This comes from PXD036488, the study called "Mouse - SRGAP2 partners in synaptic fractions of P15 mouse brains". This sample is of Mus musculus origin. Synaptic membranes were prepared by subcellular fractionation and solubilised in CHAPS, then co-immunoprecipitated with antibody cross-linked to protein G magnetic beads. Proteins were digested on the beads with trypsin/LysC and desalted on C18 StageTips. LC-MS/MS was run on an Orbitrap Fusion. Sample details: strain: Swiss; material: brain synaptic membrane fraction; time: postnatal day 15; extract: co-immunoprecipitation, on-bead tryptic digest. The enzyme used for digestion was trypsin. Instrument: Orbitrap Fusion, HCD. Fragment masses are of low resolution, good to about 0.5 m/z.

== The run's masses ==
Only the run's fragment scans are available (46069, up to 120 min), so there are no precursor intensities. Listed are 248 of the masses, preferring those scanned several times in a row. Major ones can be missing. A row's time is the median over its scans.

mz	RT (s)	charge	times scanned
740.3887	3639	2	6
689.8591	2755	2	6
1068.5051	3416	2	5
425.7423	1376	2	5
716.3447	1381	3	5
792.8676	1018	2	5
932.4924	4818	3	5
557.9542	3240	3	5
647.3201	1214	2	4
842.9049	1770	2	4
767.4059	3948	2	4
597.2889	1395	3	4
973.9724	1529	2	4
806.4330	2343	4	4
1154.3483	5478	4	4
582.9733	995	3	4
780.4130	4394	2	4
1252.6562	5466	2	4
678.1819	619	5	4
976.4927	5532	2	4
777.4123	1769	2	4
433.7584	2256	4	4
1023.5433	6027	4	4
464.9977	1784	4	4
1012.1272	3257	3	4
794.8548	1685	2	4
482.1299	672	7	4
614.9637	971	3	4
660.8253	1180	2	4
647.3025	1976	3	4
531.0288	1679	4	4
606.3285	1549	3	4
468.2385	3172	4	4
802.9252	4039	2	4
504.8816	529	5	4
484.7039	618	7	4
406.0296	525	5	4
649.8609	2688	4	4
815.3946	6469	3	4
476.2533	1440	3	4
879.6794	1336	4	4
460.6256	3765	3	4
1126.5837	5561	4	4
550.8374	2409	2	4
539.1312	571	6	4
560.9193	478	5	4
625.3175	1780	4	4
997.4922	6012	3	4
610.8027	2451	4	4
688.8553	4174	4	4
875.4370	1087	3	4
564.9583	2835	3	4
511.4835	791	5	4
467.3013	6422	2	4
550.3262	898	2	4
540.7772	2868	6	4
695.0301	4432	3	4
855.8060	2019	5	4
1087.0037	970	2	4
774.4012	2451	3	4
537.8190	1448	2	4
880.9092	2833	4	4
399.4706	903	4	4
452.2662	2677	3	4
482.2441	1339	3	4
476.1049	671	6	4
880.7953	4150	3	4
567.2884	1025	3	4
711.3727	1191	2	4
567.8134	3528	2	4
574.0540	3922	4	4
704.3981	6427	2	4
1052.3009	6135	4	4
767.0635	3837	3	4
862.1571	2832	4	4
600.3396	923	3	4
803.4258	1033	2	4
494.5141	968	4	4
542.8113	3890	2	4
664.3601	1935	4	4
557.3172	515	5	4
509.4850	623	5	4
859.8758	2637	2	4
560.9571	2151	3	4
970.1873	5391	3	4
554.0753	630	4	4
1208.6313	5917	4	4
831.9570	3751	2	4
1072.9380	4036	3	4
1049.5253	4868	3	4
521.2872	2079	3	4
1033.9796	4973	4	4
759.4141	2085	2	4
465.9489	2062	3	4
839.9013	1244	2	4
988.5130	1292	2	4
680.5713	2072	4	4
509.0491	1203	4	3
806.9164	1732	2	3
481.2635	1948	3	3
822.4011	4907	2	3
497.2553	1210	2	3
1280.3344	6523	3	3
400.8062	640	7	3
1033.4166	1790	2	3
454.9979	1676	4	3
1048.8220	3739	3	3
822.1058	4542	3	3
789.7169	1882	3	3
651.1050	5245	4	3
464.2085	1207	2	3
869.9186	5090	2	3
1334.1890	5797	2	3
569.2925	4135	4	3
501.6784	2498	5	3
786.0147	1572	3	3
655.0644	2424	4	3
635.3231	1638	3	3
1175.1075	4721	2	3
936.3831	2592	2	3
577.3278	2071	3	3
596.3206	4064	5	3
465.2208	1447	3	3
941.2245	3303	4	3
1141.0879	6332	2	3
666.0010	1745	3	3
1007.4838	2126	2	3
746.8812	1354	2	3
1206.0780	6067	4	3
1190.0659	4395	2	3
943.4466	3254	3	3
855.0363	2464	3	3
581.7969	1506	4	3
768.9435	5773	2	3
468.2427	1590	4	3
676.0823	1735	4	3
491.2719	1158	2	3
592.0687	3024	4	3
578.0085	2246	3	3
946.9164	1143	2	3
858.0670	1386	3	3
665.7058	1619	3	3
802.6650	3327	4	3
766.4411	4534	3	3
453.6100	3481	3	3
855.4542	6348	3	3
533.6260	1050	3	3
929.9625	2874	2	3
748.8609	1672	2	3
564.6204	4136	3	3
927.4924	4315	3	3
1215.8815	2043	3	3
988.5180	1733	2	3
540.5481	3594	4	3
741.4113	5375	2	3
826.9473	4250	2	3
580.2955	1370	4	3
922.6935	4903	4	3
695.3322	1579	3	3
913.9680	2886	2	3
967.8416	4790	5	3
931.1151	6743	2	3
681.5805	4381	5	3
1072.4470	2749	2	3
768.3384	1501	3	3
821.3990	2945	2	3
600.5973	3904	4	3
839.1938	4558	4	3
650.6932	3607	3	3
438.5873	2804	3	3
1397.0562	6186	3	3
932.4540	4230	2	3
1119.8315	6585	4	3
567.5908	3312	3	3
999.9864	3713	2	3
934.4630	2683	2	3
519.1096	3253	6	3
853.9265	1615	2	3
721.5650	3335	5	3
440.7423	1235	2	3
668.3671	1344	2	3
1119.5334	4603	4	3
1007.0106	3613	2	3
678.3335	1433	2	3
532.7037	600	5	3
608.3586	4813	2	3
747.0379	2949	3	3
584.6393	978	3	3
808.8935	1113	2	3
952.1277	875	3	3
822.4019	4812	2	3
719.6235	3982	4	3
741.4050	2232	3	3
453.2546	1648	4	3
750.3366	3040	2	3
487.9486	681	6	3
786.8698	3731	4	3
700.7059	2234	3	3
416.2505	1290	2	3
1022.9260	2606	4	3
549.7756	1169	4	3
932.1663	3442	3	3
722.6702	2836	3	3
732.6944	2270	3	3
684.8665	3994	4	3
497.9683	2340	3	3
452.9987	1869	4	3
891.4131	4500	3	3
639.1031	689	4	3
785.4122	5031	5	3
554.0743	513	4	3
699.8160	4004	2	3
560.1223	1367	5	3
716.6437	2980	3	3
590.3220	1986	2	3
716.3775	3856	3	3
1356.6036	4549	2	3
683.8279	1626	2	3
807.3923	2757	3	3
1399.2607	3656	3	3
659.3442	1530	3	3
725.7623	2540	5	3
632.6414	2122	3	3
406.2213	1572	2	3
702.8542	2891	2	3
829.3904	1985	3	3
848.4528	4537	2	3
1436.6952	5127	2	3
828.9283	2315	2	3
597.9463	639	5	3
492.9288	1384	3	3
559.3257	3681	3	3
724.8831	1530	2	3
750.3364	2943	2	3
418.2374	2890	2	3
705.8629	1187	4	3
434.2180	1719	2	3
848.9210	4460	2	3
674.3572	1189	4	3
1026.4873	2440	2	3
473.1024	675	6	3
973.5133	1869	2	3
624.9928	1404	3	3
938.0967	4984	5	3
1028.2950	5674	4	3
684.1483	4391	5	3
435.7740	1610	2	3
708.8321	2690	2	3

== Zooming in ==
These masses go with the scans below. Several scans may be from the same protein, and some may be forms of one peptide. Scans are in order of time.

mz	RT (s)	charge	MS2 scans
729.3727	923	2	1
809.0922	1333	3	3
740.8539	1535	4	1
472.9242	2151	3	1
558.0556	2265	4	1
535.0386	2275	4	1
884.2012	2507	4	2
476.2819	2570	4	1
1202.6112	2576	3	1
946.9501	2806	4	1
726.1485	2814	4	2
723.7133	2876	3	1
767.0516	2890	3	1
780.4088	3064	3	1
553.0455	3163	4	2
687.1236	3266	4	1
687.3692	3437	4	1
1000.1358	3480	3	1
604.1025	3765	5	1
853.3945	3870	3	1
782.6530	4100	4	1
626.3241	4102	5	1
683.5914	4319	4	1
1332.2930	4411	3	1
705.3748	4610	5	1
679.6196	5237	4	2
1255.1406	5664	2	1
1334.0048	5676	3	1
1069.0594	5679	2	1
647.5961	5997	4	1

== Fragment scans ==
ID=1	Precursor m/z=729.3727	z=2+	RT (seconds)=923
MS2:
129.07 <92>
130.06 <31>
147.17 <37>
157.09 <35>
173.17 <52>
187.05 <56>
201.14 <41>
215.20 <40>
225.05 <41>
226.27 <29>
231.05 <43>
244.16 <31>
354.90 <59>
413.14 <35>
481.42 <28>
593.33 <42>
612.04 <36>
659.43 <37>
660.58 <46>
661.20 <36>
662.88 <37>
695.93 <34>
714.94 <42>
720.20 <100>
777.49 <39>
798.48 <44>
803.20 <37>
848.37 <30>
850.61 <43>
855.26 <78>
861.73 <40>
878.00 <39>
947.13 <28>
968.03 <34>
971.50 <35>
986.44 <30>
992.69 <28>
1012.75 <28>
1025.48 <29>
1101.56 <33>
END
Interpretation: HSLFNTETAVNPK
Estimated confidence: 90%
Assignments:
129.07: y1-H2O
147.17: y1
225.05: b2
244.16: y2
720.20: precursor-H2O^2

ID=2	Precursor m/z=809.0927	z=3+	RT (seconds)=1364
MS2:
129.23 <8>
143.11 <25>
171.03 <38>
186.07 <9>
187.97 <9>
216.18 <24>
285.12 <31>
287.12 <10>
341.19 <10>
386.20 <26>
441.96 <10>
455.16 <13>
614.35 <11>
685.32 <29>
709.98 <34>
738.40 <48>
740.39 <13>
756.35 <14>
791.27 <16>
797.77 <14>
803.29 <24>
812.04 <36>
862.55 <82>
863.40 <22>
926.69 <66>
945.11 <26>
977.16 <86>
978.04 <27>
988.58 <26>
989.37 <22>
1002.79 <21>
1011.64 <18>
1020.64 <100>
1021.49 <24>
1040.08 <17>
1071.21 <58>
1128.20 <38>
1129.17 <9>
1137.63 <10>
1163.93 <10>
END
Interpretation: none found

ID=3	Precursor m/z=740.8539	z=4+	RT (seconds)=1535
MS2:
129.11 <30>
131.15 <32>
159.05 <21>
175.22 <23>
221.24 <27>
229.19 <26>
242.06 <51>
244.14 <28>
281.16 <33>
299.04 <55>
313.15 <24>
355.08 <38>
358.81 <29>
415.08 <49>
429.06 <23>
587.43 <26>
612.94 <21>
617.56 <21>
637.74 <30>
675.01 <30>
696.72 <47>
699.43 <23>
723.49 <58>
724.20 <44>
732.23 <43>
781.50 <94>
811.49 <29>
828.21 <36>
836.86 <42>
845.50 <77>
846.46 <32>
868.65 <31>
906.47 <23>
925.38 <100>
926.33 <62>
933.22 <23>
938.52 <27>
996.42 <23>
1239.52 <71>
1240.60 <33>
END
Interpretation: DGAARPKDEGSWQDGDSSQEITRLQGR at M+1
Estimated confidence: 90%
Assignments:
159.05: imm(W)
175.22: y1
244.14: b3
637.74: y11^2
724.20: y13^2
781.50: y14^2
811.49: b8
845.50: y15^2
906.47: y24^3
938.52: y16^2

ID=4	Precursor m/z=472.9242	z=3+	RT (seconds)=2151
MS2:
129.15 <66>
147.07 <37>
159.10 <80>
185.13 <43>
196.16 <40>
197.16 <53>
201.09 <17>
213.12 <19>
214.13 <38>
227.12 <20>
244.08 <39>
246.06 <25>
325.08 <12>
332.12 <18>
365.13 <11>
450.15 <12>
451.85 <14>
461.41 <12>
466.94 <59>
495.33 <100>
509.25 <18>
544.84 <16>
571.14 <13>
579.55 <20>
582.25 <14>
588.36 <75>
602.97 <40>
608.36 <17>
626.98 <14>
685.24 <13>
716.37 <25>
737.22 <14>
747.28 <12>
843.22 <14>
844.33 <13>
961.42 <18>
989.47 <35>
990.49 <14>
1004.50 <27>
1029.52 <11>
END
Interpretation: QISVSWLRDGQK
Estimated confidence: 99%
Assignments:
129.15: y1-H2O
147.07: y1
159.10: imm(W)
214.13: a2
332.12: y3
451.85: y7^2
466.94: precursor-H2O^3
495.33: y8^2
544.84: y9^2
588.36: y10^2
626.98: b11-H2O^2
716.37: y6
989.47: y8
990.49: y8 M+1

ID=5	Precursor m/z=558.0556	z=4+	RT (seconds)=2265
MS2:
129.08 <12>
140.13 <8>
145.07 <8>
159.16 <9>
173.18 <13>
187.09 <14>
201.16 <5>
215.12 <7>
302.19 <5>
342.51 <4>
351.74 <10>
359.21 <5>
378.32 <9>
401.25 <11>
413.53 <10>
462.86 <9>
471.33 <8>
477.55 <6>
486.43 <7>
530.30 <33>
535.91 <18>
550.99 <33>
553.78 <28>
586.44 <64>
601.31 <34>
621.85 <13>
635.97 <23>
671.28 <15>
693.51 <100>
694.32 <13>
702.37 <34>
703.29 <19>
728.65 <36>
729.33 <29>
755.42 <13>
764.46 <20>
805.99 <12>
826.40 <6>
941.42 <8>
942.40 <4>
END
Interpretation: no peptide assigned

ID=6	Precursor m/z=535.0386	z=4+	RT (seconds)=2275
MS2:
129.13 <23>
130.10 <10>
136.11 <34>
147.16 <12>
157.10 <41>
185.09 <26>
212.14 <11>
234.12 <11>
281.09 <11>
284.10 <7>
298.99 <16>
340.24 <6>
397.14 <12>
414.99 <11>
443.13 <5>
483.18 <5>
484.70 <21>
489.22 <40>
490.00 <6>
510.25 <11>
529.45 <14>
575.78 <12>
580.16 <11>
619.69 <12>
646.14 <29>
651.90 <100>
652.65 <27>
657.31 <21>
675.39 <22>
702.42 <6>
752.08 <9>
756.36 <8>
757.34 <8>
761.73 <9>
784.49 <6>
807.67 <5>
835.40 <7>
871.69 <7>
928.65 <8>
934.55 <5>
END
Interpretation: LAPNQTKELEEKVMELHK
Estimated confidence: 99%
Assignments:
129.13: y1-H2O
147.16: y1
157.10: a2
185.09: b2
284.10: y2
397.14: y3
489.22: b9-H2O^2
651.90: y16^3
657.31: y5
675.39: y17^3
756.36: y6
807.67: y13^2
871.69: y14^2
928.65: y15^2

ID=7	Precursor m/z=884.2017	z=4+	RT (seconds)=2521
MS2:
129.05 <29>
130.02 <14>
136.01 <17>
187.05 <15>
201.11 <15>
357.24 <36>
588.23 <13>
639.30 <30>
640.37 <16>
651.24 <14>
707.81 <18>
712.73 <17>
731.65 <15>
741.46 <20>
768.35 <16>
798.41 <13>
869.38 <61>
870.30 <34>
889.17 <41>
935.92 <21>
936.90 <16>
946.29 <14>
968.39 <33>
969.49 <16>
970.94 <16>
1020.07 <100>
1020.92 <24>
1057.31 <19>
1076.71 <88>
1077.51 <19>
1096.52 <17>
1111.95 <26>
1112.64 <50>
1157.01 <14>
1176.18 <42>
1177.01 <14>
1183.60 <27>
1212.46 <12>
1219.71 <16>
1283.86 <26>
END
Interpretation: SLDGAAAESTDRSPRPTSAPAIAQSQVTEGPGAPIK
Estimated confidence: 90%
Assignments:
129.05: y1-H2O
187.05: b4^2
201.11: b2
357.24: y3
588.23: b12^2
639.30: y7
640.37: y7 M+1
768.35: y8
869.38: y9
870.30: y9 M+1
889.17: b27^3
935.92: b19^2
968.39: y10
969.49: y10 M+1
1020.07: b21^2
1076.71: b22^2
1096.52: y11
1111.95: b23^2 or y34^3
1176.18: b24^2
1183.60: y12
1219.71: b25^2
1283.86: b26^2

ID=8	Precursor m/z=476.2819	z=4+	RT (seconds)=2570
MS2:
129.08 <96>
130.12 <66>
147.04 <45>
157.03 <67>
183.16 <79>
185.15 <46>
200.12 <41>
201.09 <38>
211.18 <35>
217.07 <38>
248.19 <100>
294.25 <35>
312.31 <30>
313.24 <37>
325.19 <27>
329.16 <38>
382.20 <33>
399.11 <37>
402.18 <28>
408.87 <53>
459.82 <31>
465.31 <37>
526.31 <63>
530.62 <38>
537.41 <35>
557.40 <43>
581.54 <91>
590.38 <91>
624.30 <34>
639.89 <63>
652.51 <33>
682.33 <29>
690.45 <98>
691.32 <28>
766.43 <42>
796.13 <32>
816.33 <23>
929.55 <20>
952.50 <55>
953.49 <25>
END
Interpretation: LAQPITVQVWNHRVLK
Estimated confidence: 99%
Assignments:
129.08: y1-H2O
147.04: y1
185.15: b2
313.24: b3
526.31: y8^2
590.38: y9^2
624.30: b6
639.89: y10^2
652.51: y5
682.33: y11-NH3^2
690.45: y11^2
766.43: y6
952.50: y7
953.49: y7 M+1

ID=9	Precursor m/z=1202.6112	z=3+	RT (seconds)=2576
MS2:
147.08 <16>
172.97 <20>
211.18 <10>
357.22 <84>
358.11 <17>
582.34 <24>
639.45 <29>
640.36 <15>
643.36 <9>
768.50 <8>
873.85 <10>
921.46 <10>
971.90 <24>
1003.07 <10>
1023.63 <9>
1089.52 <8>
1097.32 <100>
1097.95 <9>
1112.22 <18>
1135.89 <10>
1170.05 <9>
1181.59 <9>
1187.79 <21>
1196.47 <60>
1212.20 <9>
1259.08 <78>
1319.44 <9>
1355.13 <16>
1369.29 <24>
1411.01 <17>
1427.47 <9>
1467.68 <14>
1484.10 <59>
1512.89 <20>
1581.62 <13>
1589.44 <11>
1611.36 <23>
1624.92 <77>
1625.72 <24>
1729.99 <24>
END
Interpretation: SLDGAAAAESTDRSPRPTSAPAIAQ(deam)SQVTEGPGAPIK
Estimated confidence: 40%
Other contenders: SLDGAAAAESTDRSPRPTSAPAIAQSQVTEGPGAPIK at M+1 (confidence 20%); SLDGAAAAESTDRSPRPTSAPAIAQSQ(deam)VTEGPGAPIK (confidence 15%); another sequence or form (confidence 25%)
Assignments for the leading candidate:
147.08: y1
172.97: a2
357.22: y3
358.11: y3 M+1
582.34: y6
639.45: y7
640.36: y7 M+1
768.50: y8
971.90: b20^2
1089.52: b12
1097.95: y34^3
1112.22: b23^2
1135.89: y35^3
1181.59: y24^2
1196.47: precursor-H2O^3
1212.20: b25^2
1259.08: y25^2
1319.44: b27^2
1369.29: b28^2
1411.01: y28^2 or b29-H2O^2
1484.10: b30^2
1512.89: b31^2
1581.62: y32^2 or b33-NH3^2
1624.92: b34^2

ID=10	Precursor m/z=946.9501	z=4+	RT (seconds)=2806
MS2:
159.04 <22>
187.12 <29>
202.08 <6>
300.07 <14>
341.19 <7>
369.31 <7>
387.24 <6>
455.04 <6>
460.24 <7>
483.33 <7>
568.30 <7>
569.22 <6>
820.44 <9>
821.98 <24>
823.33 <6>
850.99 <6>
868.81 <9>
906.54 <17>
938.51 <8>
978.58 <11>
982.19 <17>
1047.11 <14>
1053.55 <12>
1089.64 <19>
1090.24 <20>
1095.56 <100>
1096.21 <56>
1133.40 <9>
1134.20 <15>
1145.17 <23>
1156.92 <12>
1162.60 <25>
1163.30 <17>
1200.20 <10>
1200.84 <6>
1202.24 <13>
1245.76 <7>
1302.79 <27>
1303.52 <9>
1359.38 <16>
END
Interpretation: SVISNPNENLINSNPVHNSDSANTEQAYLSDRER
Estimated confidence: 99%
Assignments:
159.04: a2
187.12: b2
300.07: b3
369.31: b4-H2O
387.24: b4
460.24: y3
483.33: b5-H2O
820.44: y14^2
823.33: b8-H2O
906.54: b17-H2O^2 or y24^3
938.51: y7
978.58: y17^2
982.19: y26^3
1047.11: y18^2
1095.56: y29^3
1096.21: y19^2
1145.17: y20^2
1162.60: y31^3
1202.24: y21^2
1245.76: y22^2
1302.79: y23^2
1359.38: y24^2

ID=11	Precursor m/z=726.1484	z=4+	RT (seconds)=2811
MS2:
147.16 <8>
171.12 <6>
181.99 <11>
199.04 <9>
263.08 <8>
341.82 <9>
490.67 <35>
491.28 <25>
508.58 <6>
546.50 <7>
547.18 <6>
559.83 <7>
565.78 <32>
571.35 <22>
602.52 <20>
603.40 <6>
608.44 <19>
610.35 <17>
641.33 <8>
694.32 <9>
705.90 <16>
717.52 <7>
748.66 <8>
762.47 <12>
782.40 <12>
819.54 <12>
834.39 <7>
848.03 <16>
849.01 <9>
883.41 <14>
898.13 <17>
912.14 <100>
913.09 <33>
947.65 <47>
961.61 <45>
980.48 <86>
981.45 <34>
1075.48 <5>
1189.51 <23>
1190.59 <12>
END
Interpretation: RLSTHSPFRTLNINGQVPTGDGPPLVK
Estimated confidence: 99%
Assignments:
147.16: y1
341.82: b6^2
490.67: y10^2
508.58: b13^3
565.78: b15^3
608.44: b16^3
610.35: y6
641.33: b17^3
705.90: b12^2
762.47: b13^2
782.40: y8
819.54: b14^2
848.03: b15^2
883.41: y9
912.14: b16^2
961.61: b17^2
980.48: y10
981.45: y10 M+1
1189.51: y12-H2O
1190.59: y12-H2O M+1

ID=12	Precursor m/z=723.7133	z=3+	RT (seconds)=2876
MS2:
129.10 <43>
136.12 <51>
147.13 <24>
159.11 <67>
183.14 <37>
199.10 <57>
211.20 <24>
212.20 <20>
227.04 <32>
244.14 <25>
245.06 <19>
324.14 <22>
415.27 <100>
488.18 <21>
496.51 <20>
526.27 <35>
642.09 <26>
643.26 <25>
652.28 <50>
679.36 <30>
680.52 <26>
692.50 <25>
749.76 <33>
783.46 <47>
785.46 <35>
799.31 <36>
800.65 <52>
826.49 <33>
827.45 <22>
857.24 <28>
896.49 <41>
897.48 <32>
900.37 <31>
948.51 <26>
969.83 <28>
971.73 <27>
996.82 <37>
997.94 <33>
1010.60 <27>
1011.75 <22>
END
Interpretation: LLGTREILNEEDEIQPNGK at M+1
Estimated confidence: 99%
Assignments:
129.10: y1-H2O
147.13: y1
199.10: a2
227.04: b2
415.27: y4
692.50: b12^2
749.76: y13^2
783.46: b7
785.46: y7
896.49: b8
900.37: y8
971.73: y17^2
1010.60: b9

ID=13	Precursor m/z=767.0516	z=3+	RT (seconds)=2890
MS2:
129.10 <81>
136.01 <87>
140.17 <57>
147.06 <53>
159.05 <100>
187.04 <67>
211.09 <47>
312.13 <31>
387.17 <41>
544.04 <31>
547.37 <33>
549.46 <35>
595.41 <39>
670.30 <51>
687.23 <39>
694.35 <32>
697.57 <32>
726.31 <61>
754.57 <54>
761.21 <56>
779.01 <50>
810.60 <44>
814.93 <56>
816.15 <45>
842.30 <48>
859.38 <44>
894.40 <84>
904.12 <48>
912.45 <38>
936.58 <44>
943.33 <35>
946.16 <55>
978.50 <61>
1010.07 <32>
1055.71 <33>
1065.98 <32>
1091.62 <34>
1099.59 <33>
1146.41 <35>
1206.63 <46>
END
Interpretation: SYRSMTPAQADLEFLENAKK
Estimated confidence: 90%
Assignments:
129.10: y1-H2O
136.01: imm(Y)
147.06: y1
547.37: b10^2
726.31: b6
761.21: precursor-H2O^3
894.40: b8
978.50: y8
1091.62: y9
1206.63: y10

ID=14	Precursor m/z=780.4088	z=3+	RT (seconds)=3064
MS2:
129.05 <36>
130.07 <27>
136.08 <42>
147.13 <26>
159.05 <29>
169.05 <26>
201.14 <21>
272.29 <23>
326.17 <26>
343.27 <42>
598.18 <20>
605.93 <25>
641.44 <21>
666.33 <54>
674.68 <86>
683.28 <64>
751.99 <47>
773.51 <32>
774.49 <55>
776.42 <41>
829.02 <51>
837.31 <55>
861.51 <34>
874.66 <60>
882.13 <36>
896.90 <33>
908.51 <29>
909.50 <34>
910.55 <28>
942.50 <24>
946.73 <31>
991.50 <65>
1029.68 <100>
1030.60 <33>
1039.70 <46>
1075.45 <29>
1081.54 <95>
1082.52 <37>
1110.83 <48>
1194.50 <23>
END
Interpretation: EAPRSAAPGPGPGLGDENPLLAPR
Estimated confidence: 90%
Assignments:
201.14: b2
272.29: y2
326.17: y3-NH3
343.27: y3
598.18: y11^2
666.33: y6
674.68: y13^2
683.28: b7
751.99: y15^2
774.49: precursor-H2O^3
829.02: y17^2
837.31: b9 or b18^2
909.50: y8
942.50: b20^2
991.50: b11
1081.54: y10
1082.52: y10 M+1
1194.50: y11

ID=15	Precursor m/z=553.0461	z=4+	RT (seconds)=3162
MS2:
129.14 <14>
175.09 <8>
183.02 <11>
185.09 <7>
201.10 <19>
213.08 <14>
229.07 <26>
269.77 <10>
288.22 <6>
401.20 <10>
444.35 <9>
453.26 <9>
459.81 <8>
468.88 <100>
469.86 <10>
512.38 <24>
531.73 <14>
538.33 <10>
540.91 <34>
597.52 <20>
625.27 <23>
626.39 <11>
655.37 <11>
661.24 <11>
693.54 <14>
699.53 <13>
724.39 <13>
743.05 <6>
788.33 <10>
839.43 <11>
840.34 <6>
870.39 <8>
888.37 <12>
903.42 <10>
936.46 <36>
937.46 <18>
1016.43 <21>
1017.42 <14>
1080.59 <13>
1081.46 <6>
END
Interpretation: LDLERSSSQLGSPDVSHLIR
Estimated confidence: 99%
Assignments:
175.09: y1
201.10: a2 or y3^2
229.07: b2
269.77: y4^2
288.22: y2
401.20: y3
453.26: b4-H2O
459.81: y8-H2O^2
468.88: y8^2
512.38: y9^2
531.73: y10-H2O^2
538.33: y4
540.91: y10^2
597.52: y11^2
625.27: y5
626.39: y5 M+1
661.24: y12^2 or y18^3
699.53: y19^3
724.39: y6
839.43: y7
840.34: y7 M+1
870.39: b8-H2O or y16^2
888.37: b8
936.46: y8
937.46: y8 M+1
1016.43: b9
1017.42: b9 M+1
1080.59: y10
1081.46: y10 M+1

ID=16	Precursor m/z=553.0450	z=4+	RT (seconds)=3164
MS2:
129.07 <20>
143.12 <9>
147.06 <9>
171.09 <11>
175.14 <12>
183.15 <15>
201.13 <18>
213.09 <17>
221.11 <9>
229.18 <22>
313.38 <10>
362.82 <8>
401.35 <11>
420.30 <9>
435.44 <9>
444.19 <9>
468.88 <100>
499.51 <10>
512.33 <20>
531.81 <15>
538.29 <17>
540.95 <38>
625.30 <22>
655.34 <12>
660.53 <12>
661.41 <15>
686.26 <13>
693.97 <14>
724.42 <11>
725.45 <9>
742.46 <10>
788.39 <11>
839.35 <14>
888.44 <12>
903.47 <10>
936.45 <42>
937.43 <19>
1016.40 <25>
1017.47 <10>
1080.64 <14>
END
The same precursor as scan 15 and at about the same time. Recurring here: that scan's y5, y6, y7, y8, y8^2, y9^2, y10 and y10^2.
Interpretation: LDLERSSSQLGSPDVSHLIR
Estimated confidence: 99%
Assignments:
175.14: y1
201.13: a2 or y3^2
229.18: b2
313.38: y5^2
362.82: y6^2
401.35: y3 or b7^2
420.30: y7^2
468.88: y8^2
499.51: y14^3
512.33: y9^2
531.81: y10-H2O^2
538.29: y4
540.95: y10^2
625.30: y5
661.41: y12^2
686.26: b13^2 or a6
724.42: y6
839.35: y7
888.44: b8
936.45: y8
937.43: y8 M+1
1016.40: b9
1017.47: b9 M+1
1080.64: y10

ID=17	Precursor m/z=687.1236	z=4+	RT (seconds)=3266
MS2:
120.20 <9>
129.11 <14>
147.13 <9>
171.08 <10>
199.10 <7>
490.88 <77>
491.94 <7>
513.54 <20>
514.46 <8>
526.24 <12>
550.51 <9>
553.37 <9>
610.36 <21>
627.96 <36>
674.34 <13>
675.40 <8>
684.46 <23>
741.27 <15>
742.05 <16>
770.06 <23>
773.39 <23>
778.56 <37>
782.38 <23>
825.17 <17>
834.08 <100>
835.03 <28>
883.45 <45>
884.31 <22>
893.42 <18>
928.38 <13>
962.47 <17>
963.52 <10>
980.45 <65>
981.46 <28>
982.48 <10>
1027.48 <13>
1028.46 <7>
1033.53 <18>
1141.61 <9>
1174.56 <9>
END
Against scan 11, the neutral mass is about 156.10 Da lighter. Recurring here: that scan's y1, y6, y8, y9, y10 and y10^2. Moved by the same mass, divided by the ion's charge: that scan's b12^2 to 627.96 (b11^2 here), b13^2 to 684.46 (b12^2 here), b14^2 to 741.27 (b13^2 here), b16^2 to 834.08 (b15^2 here).
Interpretation: LSTHSPFRTLNINGQVPTGDGPPLVK
Estimated confidence: 99%
Assignments:
129.11: y1-H2O
147.13: y1
490.88: y10^2
526.24: b5
553.37: y5
610.36: y6
627.96: b11^2
674.34: b19^3
684.46: b12^2
741.27: b13^2
770.06: b14^2 or y22^3
782.38: y8
834.08: b15^2
883.45: y9
884.31: y9 M+1
962.47: y10-H2O
963.52: y10-H2O M+1
980.45: y10
981.46: y10 M+1
1027.48: b9
1028.46: b9 M+1

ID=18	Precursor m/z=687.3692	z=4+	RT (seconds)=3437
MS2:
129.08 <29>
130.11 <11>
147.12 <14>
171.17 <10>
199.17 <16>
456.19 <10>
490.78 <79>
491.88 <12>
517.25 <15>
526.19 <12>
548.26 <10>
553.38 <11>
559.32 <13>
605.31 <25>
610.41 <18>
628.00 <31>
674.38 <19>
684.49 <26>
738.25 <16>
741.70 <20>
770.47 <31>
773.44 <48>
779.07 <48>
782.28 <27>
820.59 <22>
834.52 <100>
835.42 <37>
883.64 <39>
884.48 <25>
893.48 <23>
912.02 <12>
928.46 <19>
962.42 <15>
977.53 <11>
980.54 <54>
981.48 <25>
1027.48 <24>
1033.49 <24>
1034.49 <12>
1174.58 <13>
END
Relative to scan 17, the neutral mass is about 0.98 Da heavier. Shared peaks include scan 17's b15^2, y1, y5, y6, y8, y9, y10 and y10^2.
Interpretation: LSTHSPFRTLNIN(deam)GQVPTGDGPPLVK
Estimated confidence: 80%
Other contenders: LSTHSPFRTLNINGQ(deam)VPTGDGPPLVK (confidence 5%); another sequence or form (confidence 15%)
The peaks do not settle the modification site.
Assignments for the leading candidate:
129.08: y1-H2O
147.12: y1
456.19: y4
490.78: y10^2
526.19: b5
553.38: y5
605.31: b6-H2O
610.41: y6
628.00: b11^2
684.49: b12^2
770.47: b7 or b14^2
782.28: y8
834.52: b15^2
883.64: y9
884.48: y9 M+1
980.54: y10
981.48: y10 M+1
1027.48: b9

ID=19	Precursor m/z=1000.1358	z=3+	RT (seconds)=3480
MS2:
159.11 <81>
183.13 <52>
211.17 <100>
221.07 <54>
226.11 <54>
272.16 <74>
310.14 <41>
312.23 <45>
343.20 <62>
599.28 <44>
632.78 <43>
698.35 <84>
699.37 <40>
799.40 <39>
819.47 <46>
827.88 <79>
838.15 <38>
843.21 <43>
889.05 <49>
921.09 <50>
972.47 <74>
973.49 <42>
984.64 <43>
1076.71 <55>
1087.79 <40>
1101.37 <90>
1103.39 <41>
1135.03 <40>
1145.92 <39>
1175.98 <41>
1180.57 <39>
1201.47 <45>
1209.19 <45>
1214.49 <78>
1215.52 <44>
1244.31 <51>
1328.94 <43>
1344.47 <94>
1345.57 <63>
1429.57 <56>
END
Interpretation: KEEVLVTEDDWPQGSALEEEQNEAPR
Estimated confidence: 90%
Assignments:
159.11: imm(W)
272.16: y2
343.20: y3
599.28: b5
698.35: b6
699.37: b6 M+1
799.40: b7
827.88: y15^2
843.21: y7
921.09: y16^2
972.47: y8
973.49: y8 M+1
1101.37: y9
1214.49: y10
1215.52: y10 M+1
1328.94: b23^2
1344.47: b11
1345.57: b11 M+1
1429.57: y13

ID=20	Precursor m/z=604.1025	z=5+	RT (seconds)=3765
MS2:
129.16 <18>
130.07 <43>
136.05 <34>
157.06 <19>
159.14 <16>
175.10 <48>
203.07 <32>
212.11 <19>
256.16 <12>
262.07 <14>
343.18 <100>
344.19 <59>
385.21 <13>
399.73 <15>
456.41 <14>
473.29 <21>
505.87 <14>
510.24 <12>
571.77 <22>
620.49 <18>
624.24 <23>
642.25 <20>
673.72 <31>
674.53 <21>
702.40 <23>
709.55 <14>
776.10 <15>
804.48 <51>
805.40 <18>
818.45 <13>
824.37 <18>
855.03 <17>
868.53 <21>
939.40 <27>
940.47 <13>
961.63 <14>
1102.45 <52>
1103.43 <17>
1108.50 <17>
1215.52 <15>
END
Interpretation: ERELNNQNPWTFEHIATANMFGIRK
Estimated confidence: 90%
Assignments:
129.16: y1-H2O
130.07: y1-NH3
159.14: imm(W)
473.29: y4
510.24: b4-H2O
620.49: y5
624.24: b5-H2O
642.25: b5
673.72: y17^3
868.53: y15^2
961.63: y16^2
1108.50: y10

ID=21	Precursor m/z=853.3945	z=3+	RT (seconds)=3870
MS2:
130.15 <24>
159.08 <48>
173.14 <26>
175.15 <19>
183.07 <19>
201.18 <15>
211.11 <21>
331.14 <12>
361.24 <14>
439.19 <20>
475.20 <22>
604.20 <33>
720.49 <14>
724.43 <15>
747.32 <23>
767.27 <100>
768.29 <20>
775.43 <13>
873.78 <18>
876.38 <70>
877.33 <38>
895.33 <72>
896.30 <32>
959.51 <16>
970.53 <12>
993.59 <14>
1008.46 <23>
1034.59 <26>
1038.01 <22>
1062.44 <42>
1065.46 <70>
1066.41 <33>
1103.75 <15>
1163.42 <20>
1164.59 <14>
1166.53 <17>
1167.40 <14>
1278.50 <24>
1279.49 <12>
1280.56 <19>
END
Interpretation: TVERDFQWTDNTGLQYENWR
Estimated confidence: 99%
Assignments:
159.08: imm(W)
173.14: a2
175.15: y1
183.07: b2-H2O
201.18: b2
361.24: y2
439.19: b7^2 or y6-H2O^2
475.20: y3
604.20: y4
747.32: b12^2
767.27: y5
768.29: y5 M+1
876.38: b7
877.33: b7 M+1
895.33: y6
896.30: y6 M+1
970.53: y15-H2O^2
1008.46: y7
1062.44: b8
1065.46: y8
1066.41: y8 M+1
1163.42: b9
1164.59: b9 M+1
1166.53: y9
1167.40: y9 M+1
1278.50: b10
1279.49: b10 M+1
1280.56: y10

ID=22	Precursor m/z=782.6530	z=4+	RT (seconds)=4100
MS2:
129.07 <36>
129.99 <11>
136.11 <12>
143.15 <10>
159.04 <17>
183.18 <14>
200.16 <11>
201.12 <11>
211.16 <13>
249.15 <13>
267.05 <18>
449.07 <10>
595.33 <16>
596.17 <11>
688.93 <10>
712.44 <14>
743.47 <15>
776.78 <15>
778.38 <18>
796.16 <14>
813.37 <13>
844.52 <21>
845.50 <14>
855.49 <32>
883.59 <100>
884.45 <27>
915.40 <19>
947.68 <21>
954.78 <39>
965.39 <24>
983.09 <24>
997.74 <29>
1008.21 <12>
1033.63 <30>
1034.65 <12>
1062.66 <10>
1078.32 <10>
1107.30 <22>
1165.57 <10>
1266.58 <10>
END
Interpretation: HEEEAFTAFTAKPEDRLNSVPYPPLLR
Estimated confidence: 99%
Assignments:
136.11: imm(Y)
249.15: b2-H2O
267.05: b2
595.33: y5
743.47: b6
778.38: precursor-H2O^4
796.16: y21^3
844.52: b7
845.50: b7 M+1
855.49: y7
883.59: y15^2
915.40: b8
947.68: y16^2 or b25^3
954.78: y8 or y25^3
983.09: y17^2
997.74: y26^3
1033.63: y18^2
1062.66: b9
1107.30: y19^2
1266.58: y22^2

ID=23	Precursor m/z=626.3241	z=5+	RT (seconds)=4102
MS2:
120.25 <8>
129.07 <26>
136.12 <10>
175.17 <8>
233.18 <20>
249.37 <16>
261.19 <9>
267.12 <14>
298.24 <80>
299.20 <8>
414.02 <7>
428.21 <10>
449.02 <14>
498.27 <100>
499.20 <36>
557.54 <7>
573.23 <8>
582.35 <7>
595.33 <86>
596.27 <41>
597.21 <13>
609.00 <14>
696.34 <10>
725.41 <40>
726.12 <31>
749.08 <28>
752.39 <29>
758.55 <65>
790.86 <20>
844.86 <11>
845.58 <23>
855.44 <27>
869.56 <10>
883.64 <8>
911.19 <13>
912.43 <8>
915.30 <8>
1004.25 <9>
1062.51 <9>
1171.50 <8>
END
The same neutral mass as scan 22, at another charge and at about the same time. Recurring here: that scan's b2, b8, b9, y5, y7 and y15^2.
Interpretation: HEEEAFTAFTAKPEDRLNSVPYPPLLR
Estimated confidence: 99%
Assignments:
120.25: imm(F)
136.12: imm(Y)
175.17: y1
267.12: b2
298.24: y5^2
428.21: y7^2
498.27: y4
499.20: y4 M+1
573.23: b10-H2O^2
582.35: b10^2
595.33: y5
696.34: b18^3
725.41: b19^3
758.55: y6 or b20^3
790.86: b21^3
844.86: y22^3
855.44: y7
883.64: y15^2
915.30: b8
1062.51: b9

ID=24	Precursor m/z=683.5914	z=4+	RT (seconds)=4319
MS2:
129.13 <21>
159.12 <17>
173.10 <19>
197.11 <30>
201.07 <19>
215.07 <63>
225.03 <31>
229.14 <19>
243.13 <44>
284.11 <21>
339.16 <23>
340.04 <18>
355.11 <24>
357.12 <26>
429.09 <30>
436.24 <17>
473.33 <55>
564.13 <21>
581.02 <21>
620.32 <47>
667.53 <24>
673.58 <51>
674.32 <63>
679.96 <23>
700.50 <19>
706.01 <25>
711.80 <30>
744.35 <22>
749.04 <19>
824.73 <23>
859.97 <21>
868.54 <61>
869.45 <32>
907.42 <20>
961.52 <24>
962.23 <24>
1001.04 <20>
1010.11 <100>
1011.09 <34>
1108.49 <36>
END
Compared with scan 20, this peptide measures about 285.14 Da lighter. The peaks in common include scan 20's y4, y5, y10, y15^2, y16^2 and y17^3. Moved by the same mass: that scan's b5 to 357.12 (b3 here).
Interpretation: ELNNQNPWTFEHIATANMFGIRK
Estimated confidence: 99%
Assignments:
129.13: y1-H2O
159.12: imm(W)
215.07: a2
225.03: b2-H2O
243.13: b2
339.16: b3-H2O
357.12: b3
473.33: y4
620.32: y5
673.58: y17^3
679.96: y12^2
711.80: y18^3
744.35: y13^2
868.54: y15^2
961.52: y16^2
1001.04: y17-H2O^2
1010.11: y17^2
1108.49: y10

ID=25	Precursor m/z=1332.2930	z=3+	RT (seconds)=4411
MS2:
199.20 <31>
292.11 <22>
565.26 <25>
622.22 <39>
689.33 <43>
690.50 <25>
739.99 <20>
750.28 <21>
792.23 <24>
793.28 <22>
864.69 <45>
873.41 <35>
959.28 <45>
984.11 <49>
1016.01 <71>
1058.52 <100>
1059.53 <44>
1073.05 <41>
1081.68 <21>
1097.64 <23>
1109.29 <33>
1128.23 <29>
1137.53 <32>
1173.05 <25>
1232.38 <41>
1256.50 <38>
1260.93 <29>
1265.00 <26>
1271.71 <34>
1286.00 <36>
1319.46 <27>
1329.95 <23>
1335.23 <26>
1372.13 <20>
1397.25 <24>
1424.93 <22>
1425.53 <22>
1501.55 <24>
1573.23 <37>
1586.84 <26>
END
Interpretation: DGRFVNPSGQPTPYATTQLIQANLSNNMNNGAGDSSEK at M+1
Estimated confidence: 70%
Other contenders: DGRFVNPSGQPTPYATTQLIQANLSNN(deam)MNNGAGDSSEK (confidence 5%); another sequence or form (confidence 25%)
The 1 Da shift has two readings: isotope or deamidation.
Assignments for the leading candidate:
565.26: y5
622.22: y6
689.33: b6
690.50: b6 M+1
750.28: y8
873.41: b8
959.28: b18^2
1016.01: b19^2
1058.52: b10
1059.53: b10 M+1
1109.29: y11
1137.53: b11-H2O
1256.50: b12
1286.00: b24^2
1319.46: y13-H2O

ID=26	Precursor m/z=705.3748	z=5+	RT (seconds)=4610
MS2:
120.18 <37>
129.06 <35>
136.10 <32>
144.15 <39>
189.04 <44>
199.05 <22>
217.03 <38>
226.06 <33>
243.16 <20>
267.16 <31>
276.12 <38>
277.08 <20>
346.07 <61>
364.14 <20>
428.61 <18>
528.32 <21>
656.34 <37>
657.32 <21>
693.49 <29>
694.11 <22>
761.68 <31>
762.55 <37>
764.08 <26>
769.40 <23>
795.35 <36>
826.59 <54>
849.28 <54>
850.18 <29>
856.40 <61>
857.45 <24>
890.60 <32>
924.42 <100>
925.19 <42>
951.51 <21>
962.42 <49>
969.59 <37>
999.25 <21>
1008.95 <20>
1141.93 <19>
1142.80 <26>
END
Interpretation: DTFFQNPQYVFEVKKPEDEVLISIQQRPK
Estimated confidence: 99%
Assignments:
120.18: imm(F)
129.06: y1-H2O
136.10: imm(Y)
189.04: a2
199.05: b2-H2O
217.03: b2
226.06: y2-H2O
346.07: b3-H2O
364.14: b3
428.61: y7^2
528.32: y4
656.34: y5
761.68: y19^3
769.40: y6
826.59: y14^2
849.28: y21^3
856.40: y7
857.45: y7 M+1
890.60: y15^2
924.42: y23^3
951.51: y8-H2O
962.42: y24^3
969.59: y8
1141.93: y19^2

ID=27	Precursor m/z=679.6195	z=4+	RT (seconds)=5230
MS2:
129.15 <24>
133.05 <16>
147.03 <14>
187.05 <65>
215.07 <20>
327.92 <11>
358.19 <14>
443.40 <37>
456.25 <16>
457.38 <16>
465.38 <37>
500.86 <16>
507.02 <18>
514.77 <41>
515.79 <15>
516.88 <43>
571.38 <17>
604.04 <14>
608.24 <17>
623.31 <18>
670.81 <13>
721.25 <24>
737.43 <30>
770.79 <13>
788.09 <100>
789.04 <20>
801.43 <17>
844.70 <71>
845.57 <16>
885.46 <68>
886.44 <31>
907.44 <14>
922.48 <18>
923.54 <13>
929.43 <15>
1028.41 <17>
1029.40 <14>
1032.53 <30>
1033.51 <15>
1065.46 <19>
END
Interpretation: KTAHSFEQVLTDITDAIKLDSGVVK
Estimated confidence: 90%
Assignments:
129.15: y1-H2O
147.03: y1
465.38: b8^2
514.77: b9^2
571.38: b10^2
623.31: y12^2
737.43: y14^2
788.09: y15^2
801.43: b7
844.70: y16^2
929.43: b8
1028.41: b9

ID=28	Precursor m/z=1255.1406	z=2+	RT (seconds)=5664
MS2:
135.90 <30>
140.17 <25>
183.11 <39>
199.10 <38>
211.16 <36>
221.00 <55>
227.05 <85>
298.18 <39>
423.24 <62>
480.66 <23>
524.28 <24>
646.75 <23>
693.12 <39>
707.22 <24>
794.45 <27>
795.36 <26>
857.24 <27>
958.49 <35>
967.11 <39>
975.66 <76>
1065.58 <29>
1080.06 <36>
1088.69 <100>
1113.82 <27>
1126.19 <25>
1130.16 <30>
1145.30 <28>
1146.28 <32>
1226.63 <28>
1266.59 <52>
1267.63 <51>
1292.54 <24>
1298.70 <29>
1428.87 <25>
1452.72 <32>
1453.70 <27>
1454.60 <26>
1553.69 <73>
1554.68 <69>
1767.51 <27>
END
Interpretation: GYLPEPVTVTWNSGTLTNGVRTF
Estimated confidence: 99%
Assignments:
135.90: imm(Y)
221.00: b2
423.24: y3
794.45: y7
857.24: b8
975.66: y18^2
1065.58: y10
1088.69: y20^2
1145.30: y21^2
1226.63: y22^2
1266.59: y12
1267.63: y12 M+1
1452.72: y13
1453.70: y13 M+1
1553.69: y14
1554.68: y14 M+1

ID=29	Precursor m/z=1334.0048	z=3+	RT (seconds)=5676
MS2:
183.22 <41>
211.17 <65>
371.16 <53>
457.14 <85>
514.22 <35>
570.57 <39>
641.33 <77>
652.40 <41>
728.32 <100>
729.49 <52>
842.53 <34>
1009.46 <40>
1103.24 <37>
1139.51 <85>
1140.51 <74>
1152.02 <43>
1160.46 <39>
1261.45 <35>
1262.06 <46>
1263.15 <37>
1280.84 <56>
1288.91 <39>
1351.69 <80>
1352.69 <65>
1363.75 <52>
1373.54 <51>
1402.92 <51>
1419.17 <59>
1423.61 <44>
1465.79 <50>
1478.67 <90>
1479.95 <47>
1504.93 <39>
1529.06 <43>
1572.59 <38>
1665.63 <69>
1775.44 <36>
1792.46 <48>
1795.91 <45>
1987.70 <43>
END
Interpretation: SLGLLPALRLETVDPGGGGSWGADQEAPDPNSLSPSPQGR at M+1
Estimated confidence: 75%
Other contenders: SLGLLPALRLETVDPGGGGSWGADQEAPDPN(deam)SLSPSPQGR (confidence 10%)
The 1 Da shift has two readings: isotope or deamidation.
Assignments for the leading candidate:
371.16: b4
457.14: y4
641.33: y6
652.40: b7
728.32: y7
729.49: y7 M+1
1103.24: b23^2
1139.51: y11
1140.51: y11 M+1
1160.46: b24^2
1261.45: y26^2
1288.91: b26^2
1351.69: y13
1352.69: y13 M+1
1363.75: b13
1373.54: b28^2

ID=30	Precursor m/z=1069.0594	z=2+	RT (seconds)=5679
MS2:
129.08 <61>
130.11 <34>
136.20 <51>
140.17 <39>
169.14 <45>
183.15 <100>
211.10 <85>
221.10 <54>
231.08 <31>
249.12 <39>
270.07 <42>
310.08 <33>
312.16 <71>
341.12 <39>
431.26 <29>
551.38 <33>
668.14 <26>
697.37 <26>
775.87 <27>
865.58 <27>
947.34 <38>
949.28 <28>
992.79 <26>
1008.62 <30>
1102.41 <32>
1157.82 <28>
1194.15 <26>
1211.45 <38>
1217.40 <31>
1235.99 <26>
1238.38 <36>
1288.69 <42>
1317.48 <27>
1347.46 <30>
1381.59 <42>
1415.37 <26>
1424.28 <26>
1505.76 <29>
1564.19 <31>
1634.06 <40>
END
Interpretation: unassigned

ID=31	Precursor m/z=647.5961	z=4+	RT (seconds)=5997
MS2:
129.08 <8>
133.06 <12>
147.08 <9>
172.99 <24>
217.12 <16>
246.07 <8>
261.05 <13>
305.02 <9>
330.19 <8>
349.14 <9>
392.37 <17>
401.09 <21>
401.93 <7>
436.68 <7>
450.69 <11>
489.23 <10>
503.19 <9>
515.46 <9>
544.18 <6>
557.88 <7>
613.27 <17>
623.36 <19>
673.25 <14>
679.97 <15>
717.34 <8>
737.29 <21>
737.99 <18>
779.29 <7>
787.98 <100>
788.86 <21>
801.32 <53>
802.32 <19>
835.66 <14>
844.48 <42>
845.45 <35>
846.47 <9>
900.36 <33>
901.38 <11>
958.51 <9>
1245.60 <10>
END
Compared with scan 27, this peptide measures about 128.09 Da lighter. Shared peaks include scan 27's y1, y12^2, y14^2, y15^2 and y16^2. Moved by the same mass, divided by the ion's charge: scan 27's b7 to 673.25 (b6 here), b8 to 801.32 (b7 here), b8^2 to 401.09 (b7^2 here), b9 to 900.36 (b8 here), b9^2 to 450.69 (b8^2 here).
Interpretation: TAHSFEQVLTDITDAIKLDSGVVK
Estimated confidence: 99%
Assignments:
129.08: y1-H2O
147.08: y1
172.99: b2
246.07: y2
401.09: b7^2
450.69: b8^2
489.23: y5
515.46: y10^2
544.18: b5
557.88: b10^2
623.36: y12^2
673.25: b6
679.97: y13^2
717.34: y7
737.29: y14^2
787.98: y15^2
801.32: b7
802.32: b7 M+1
835.66: y16-H2O^2
844.48: y16^2
845.45: y8
846.47: y8 M+1
900.36: b8
901.38: b8 M+1
958.51: y9
1245.60: y12

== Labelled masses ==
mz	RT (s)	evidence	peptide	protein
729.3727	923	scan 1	HSLFNTETAVNPK	Nhsl2
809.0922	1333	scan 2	not assigned	-
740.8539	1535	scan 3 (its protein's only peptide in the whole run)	DGAARPKDEGSWQDGDSSQEITRLQGR at M+1	Tnks1bp1 (rests on one peptide)
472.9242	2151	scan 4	QISVSWLRDGQK	-
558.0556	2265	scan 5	not assigned	-
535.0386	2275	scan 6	LAPNQTKELEEKVMELHK	Epb41
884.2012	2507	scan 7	SLDGAAAESTDRSPRPTSAPAIAQSQVTEGPGAPIK	a variant or close relative of Epb41
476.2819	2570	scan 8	LAQPITVQVWNHRVLK	Capn5
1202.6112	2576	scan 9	SLDGAAAAESTDRSPRPTSAPAIAQ(deam)SQVTEGPGAPIK (only a guess)	Epb41, if the peptide is right
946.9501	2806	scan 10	SVISNPNENLINSNPVHNSDSANTEQAYLSDRER	Btbd8
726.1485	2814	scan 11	RLSTHSPFRTLNINGQVPTGDGPPLVK	Epb41
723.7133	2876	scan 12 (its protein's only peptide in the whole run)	LLGTREILNEEDEIQPNGK at M+1	Acsl3 (rests on one peptide)
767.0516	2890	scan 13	SYRSMTPAQADLEFLENAKK	Epb41
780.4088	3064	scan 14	EAPRSAAPGPGPGLGDENPLLAPR	Spata13
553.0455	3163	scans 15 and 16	LDLERSSSQLGSPDVSHLIR	Tanc2
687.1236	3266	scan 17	LSTHSPFRTLNINGQVPTGDGPPLVK	Epb41
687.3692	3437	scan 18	LSTHSPFRTLNIN(deam)GQVPTGDGPPLVK (site uncertain)	Epb41
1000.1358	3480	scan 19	KEEVLVTEDDWPQGSALEEEQNEAPR	Spata13
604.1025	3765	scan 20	ERELNNQNPWTFEHIATANMFGIRK	Mrpl16
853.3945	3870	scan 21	TVERDFQWTDNTGLQYENWR	Ncan
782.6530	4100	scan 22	HEEEAFTAFTAKPEDRLNSVPYPPLLR	Mrps34
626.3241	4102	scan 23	HEEEAFTAFTAKPEDRLNSVPYPPLLR	Mrps34
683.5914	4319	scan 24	ELNNQNPWTFEHIATANMFGIRK	Mrpl16
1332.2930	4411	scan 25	DGRFVNPSGQPTPYATTQLIQANLSNNMNNGAGDSSEK at M+1 (uncertain)	Robo1, if the peptide is right
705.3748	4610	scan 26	DTFFQNPQYVFEVKKPEDEVLISIQQRPK	Capn5
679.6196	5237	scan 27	KTAHSFEQVLTDITDAIKLDSGVVK	Dclk1
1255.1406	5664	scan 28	GYLPEPVTVTWNSGTLTNGVRTF	-
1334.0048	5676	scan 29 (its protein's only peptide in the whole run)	SLGLLPALRLETVDPGGGGSWGADQEAPDPNSLSPSPQGR at M+1 (uncertain)	Inpp5j (rests on one peptide)
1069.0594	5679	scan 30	not assigned	-
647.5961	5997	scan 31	TAHSFEQVLTDITDAIKLDSGVVK	Dclk1

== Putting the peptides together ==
- Scans 6, 7, 11, 13, 17 and 18: 5 peptides of Protein 4.1 (Epb41, P48193) or of its close relatives. Scan 9 may belong here too.
- Scans 8 and 26: 2 peptides of Calpain-5 (Capn5, O08688). These scans cover residues 382-410 and 573-588 of its 640 residues.
- Scans 14 and 19: 2 peptides of Spermatogenesis associated 13 (Spata13, E9Q3I3). These scans cover residues 306-329 and 516-541 of its 1244 residues.
- Scans 20 and 24: 2 peptides of Large ribosomal subunit protein uL16m (Mrpl16, Q99N93). These scans cover residues 204-228 of its 251 residues.
- Scans 27 and 31: 2 peptides of Serine/threonine-protein kinase DCLK1 (Dclk1, Q9JLM8). These scans cover residues 208-232 of its 756 residues.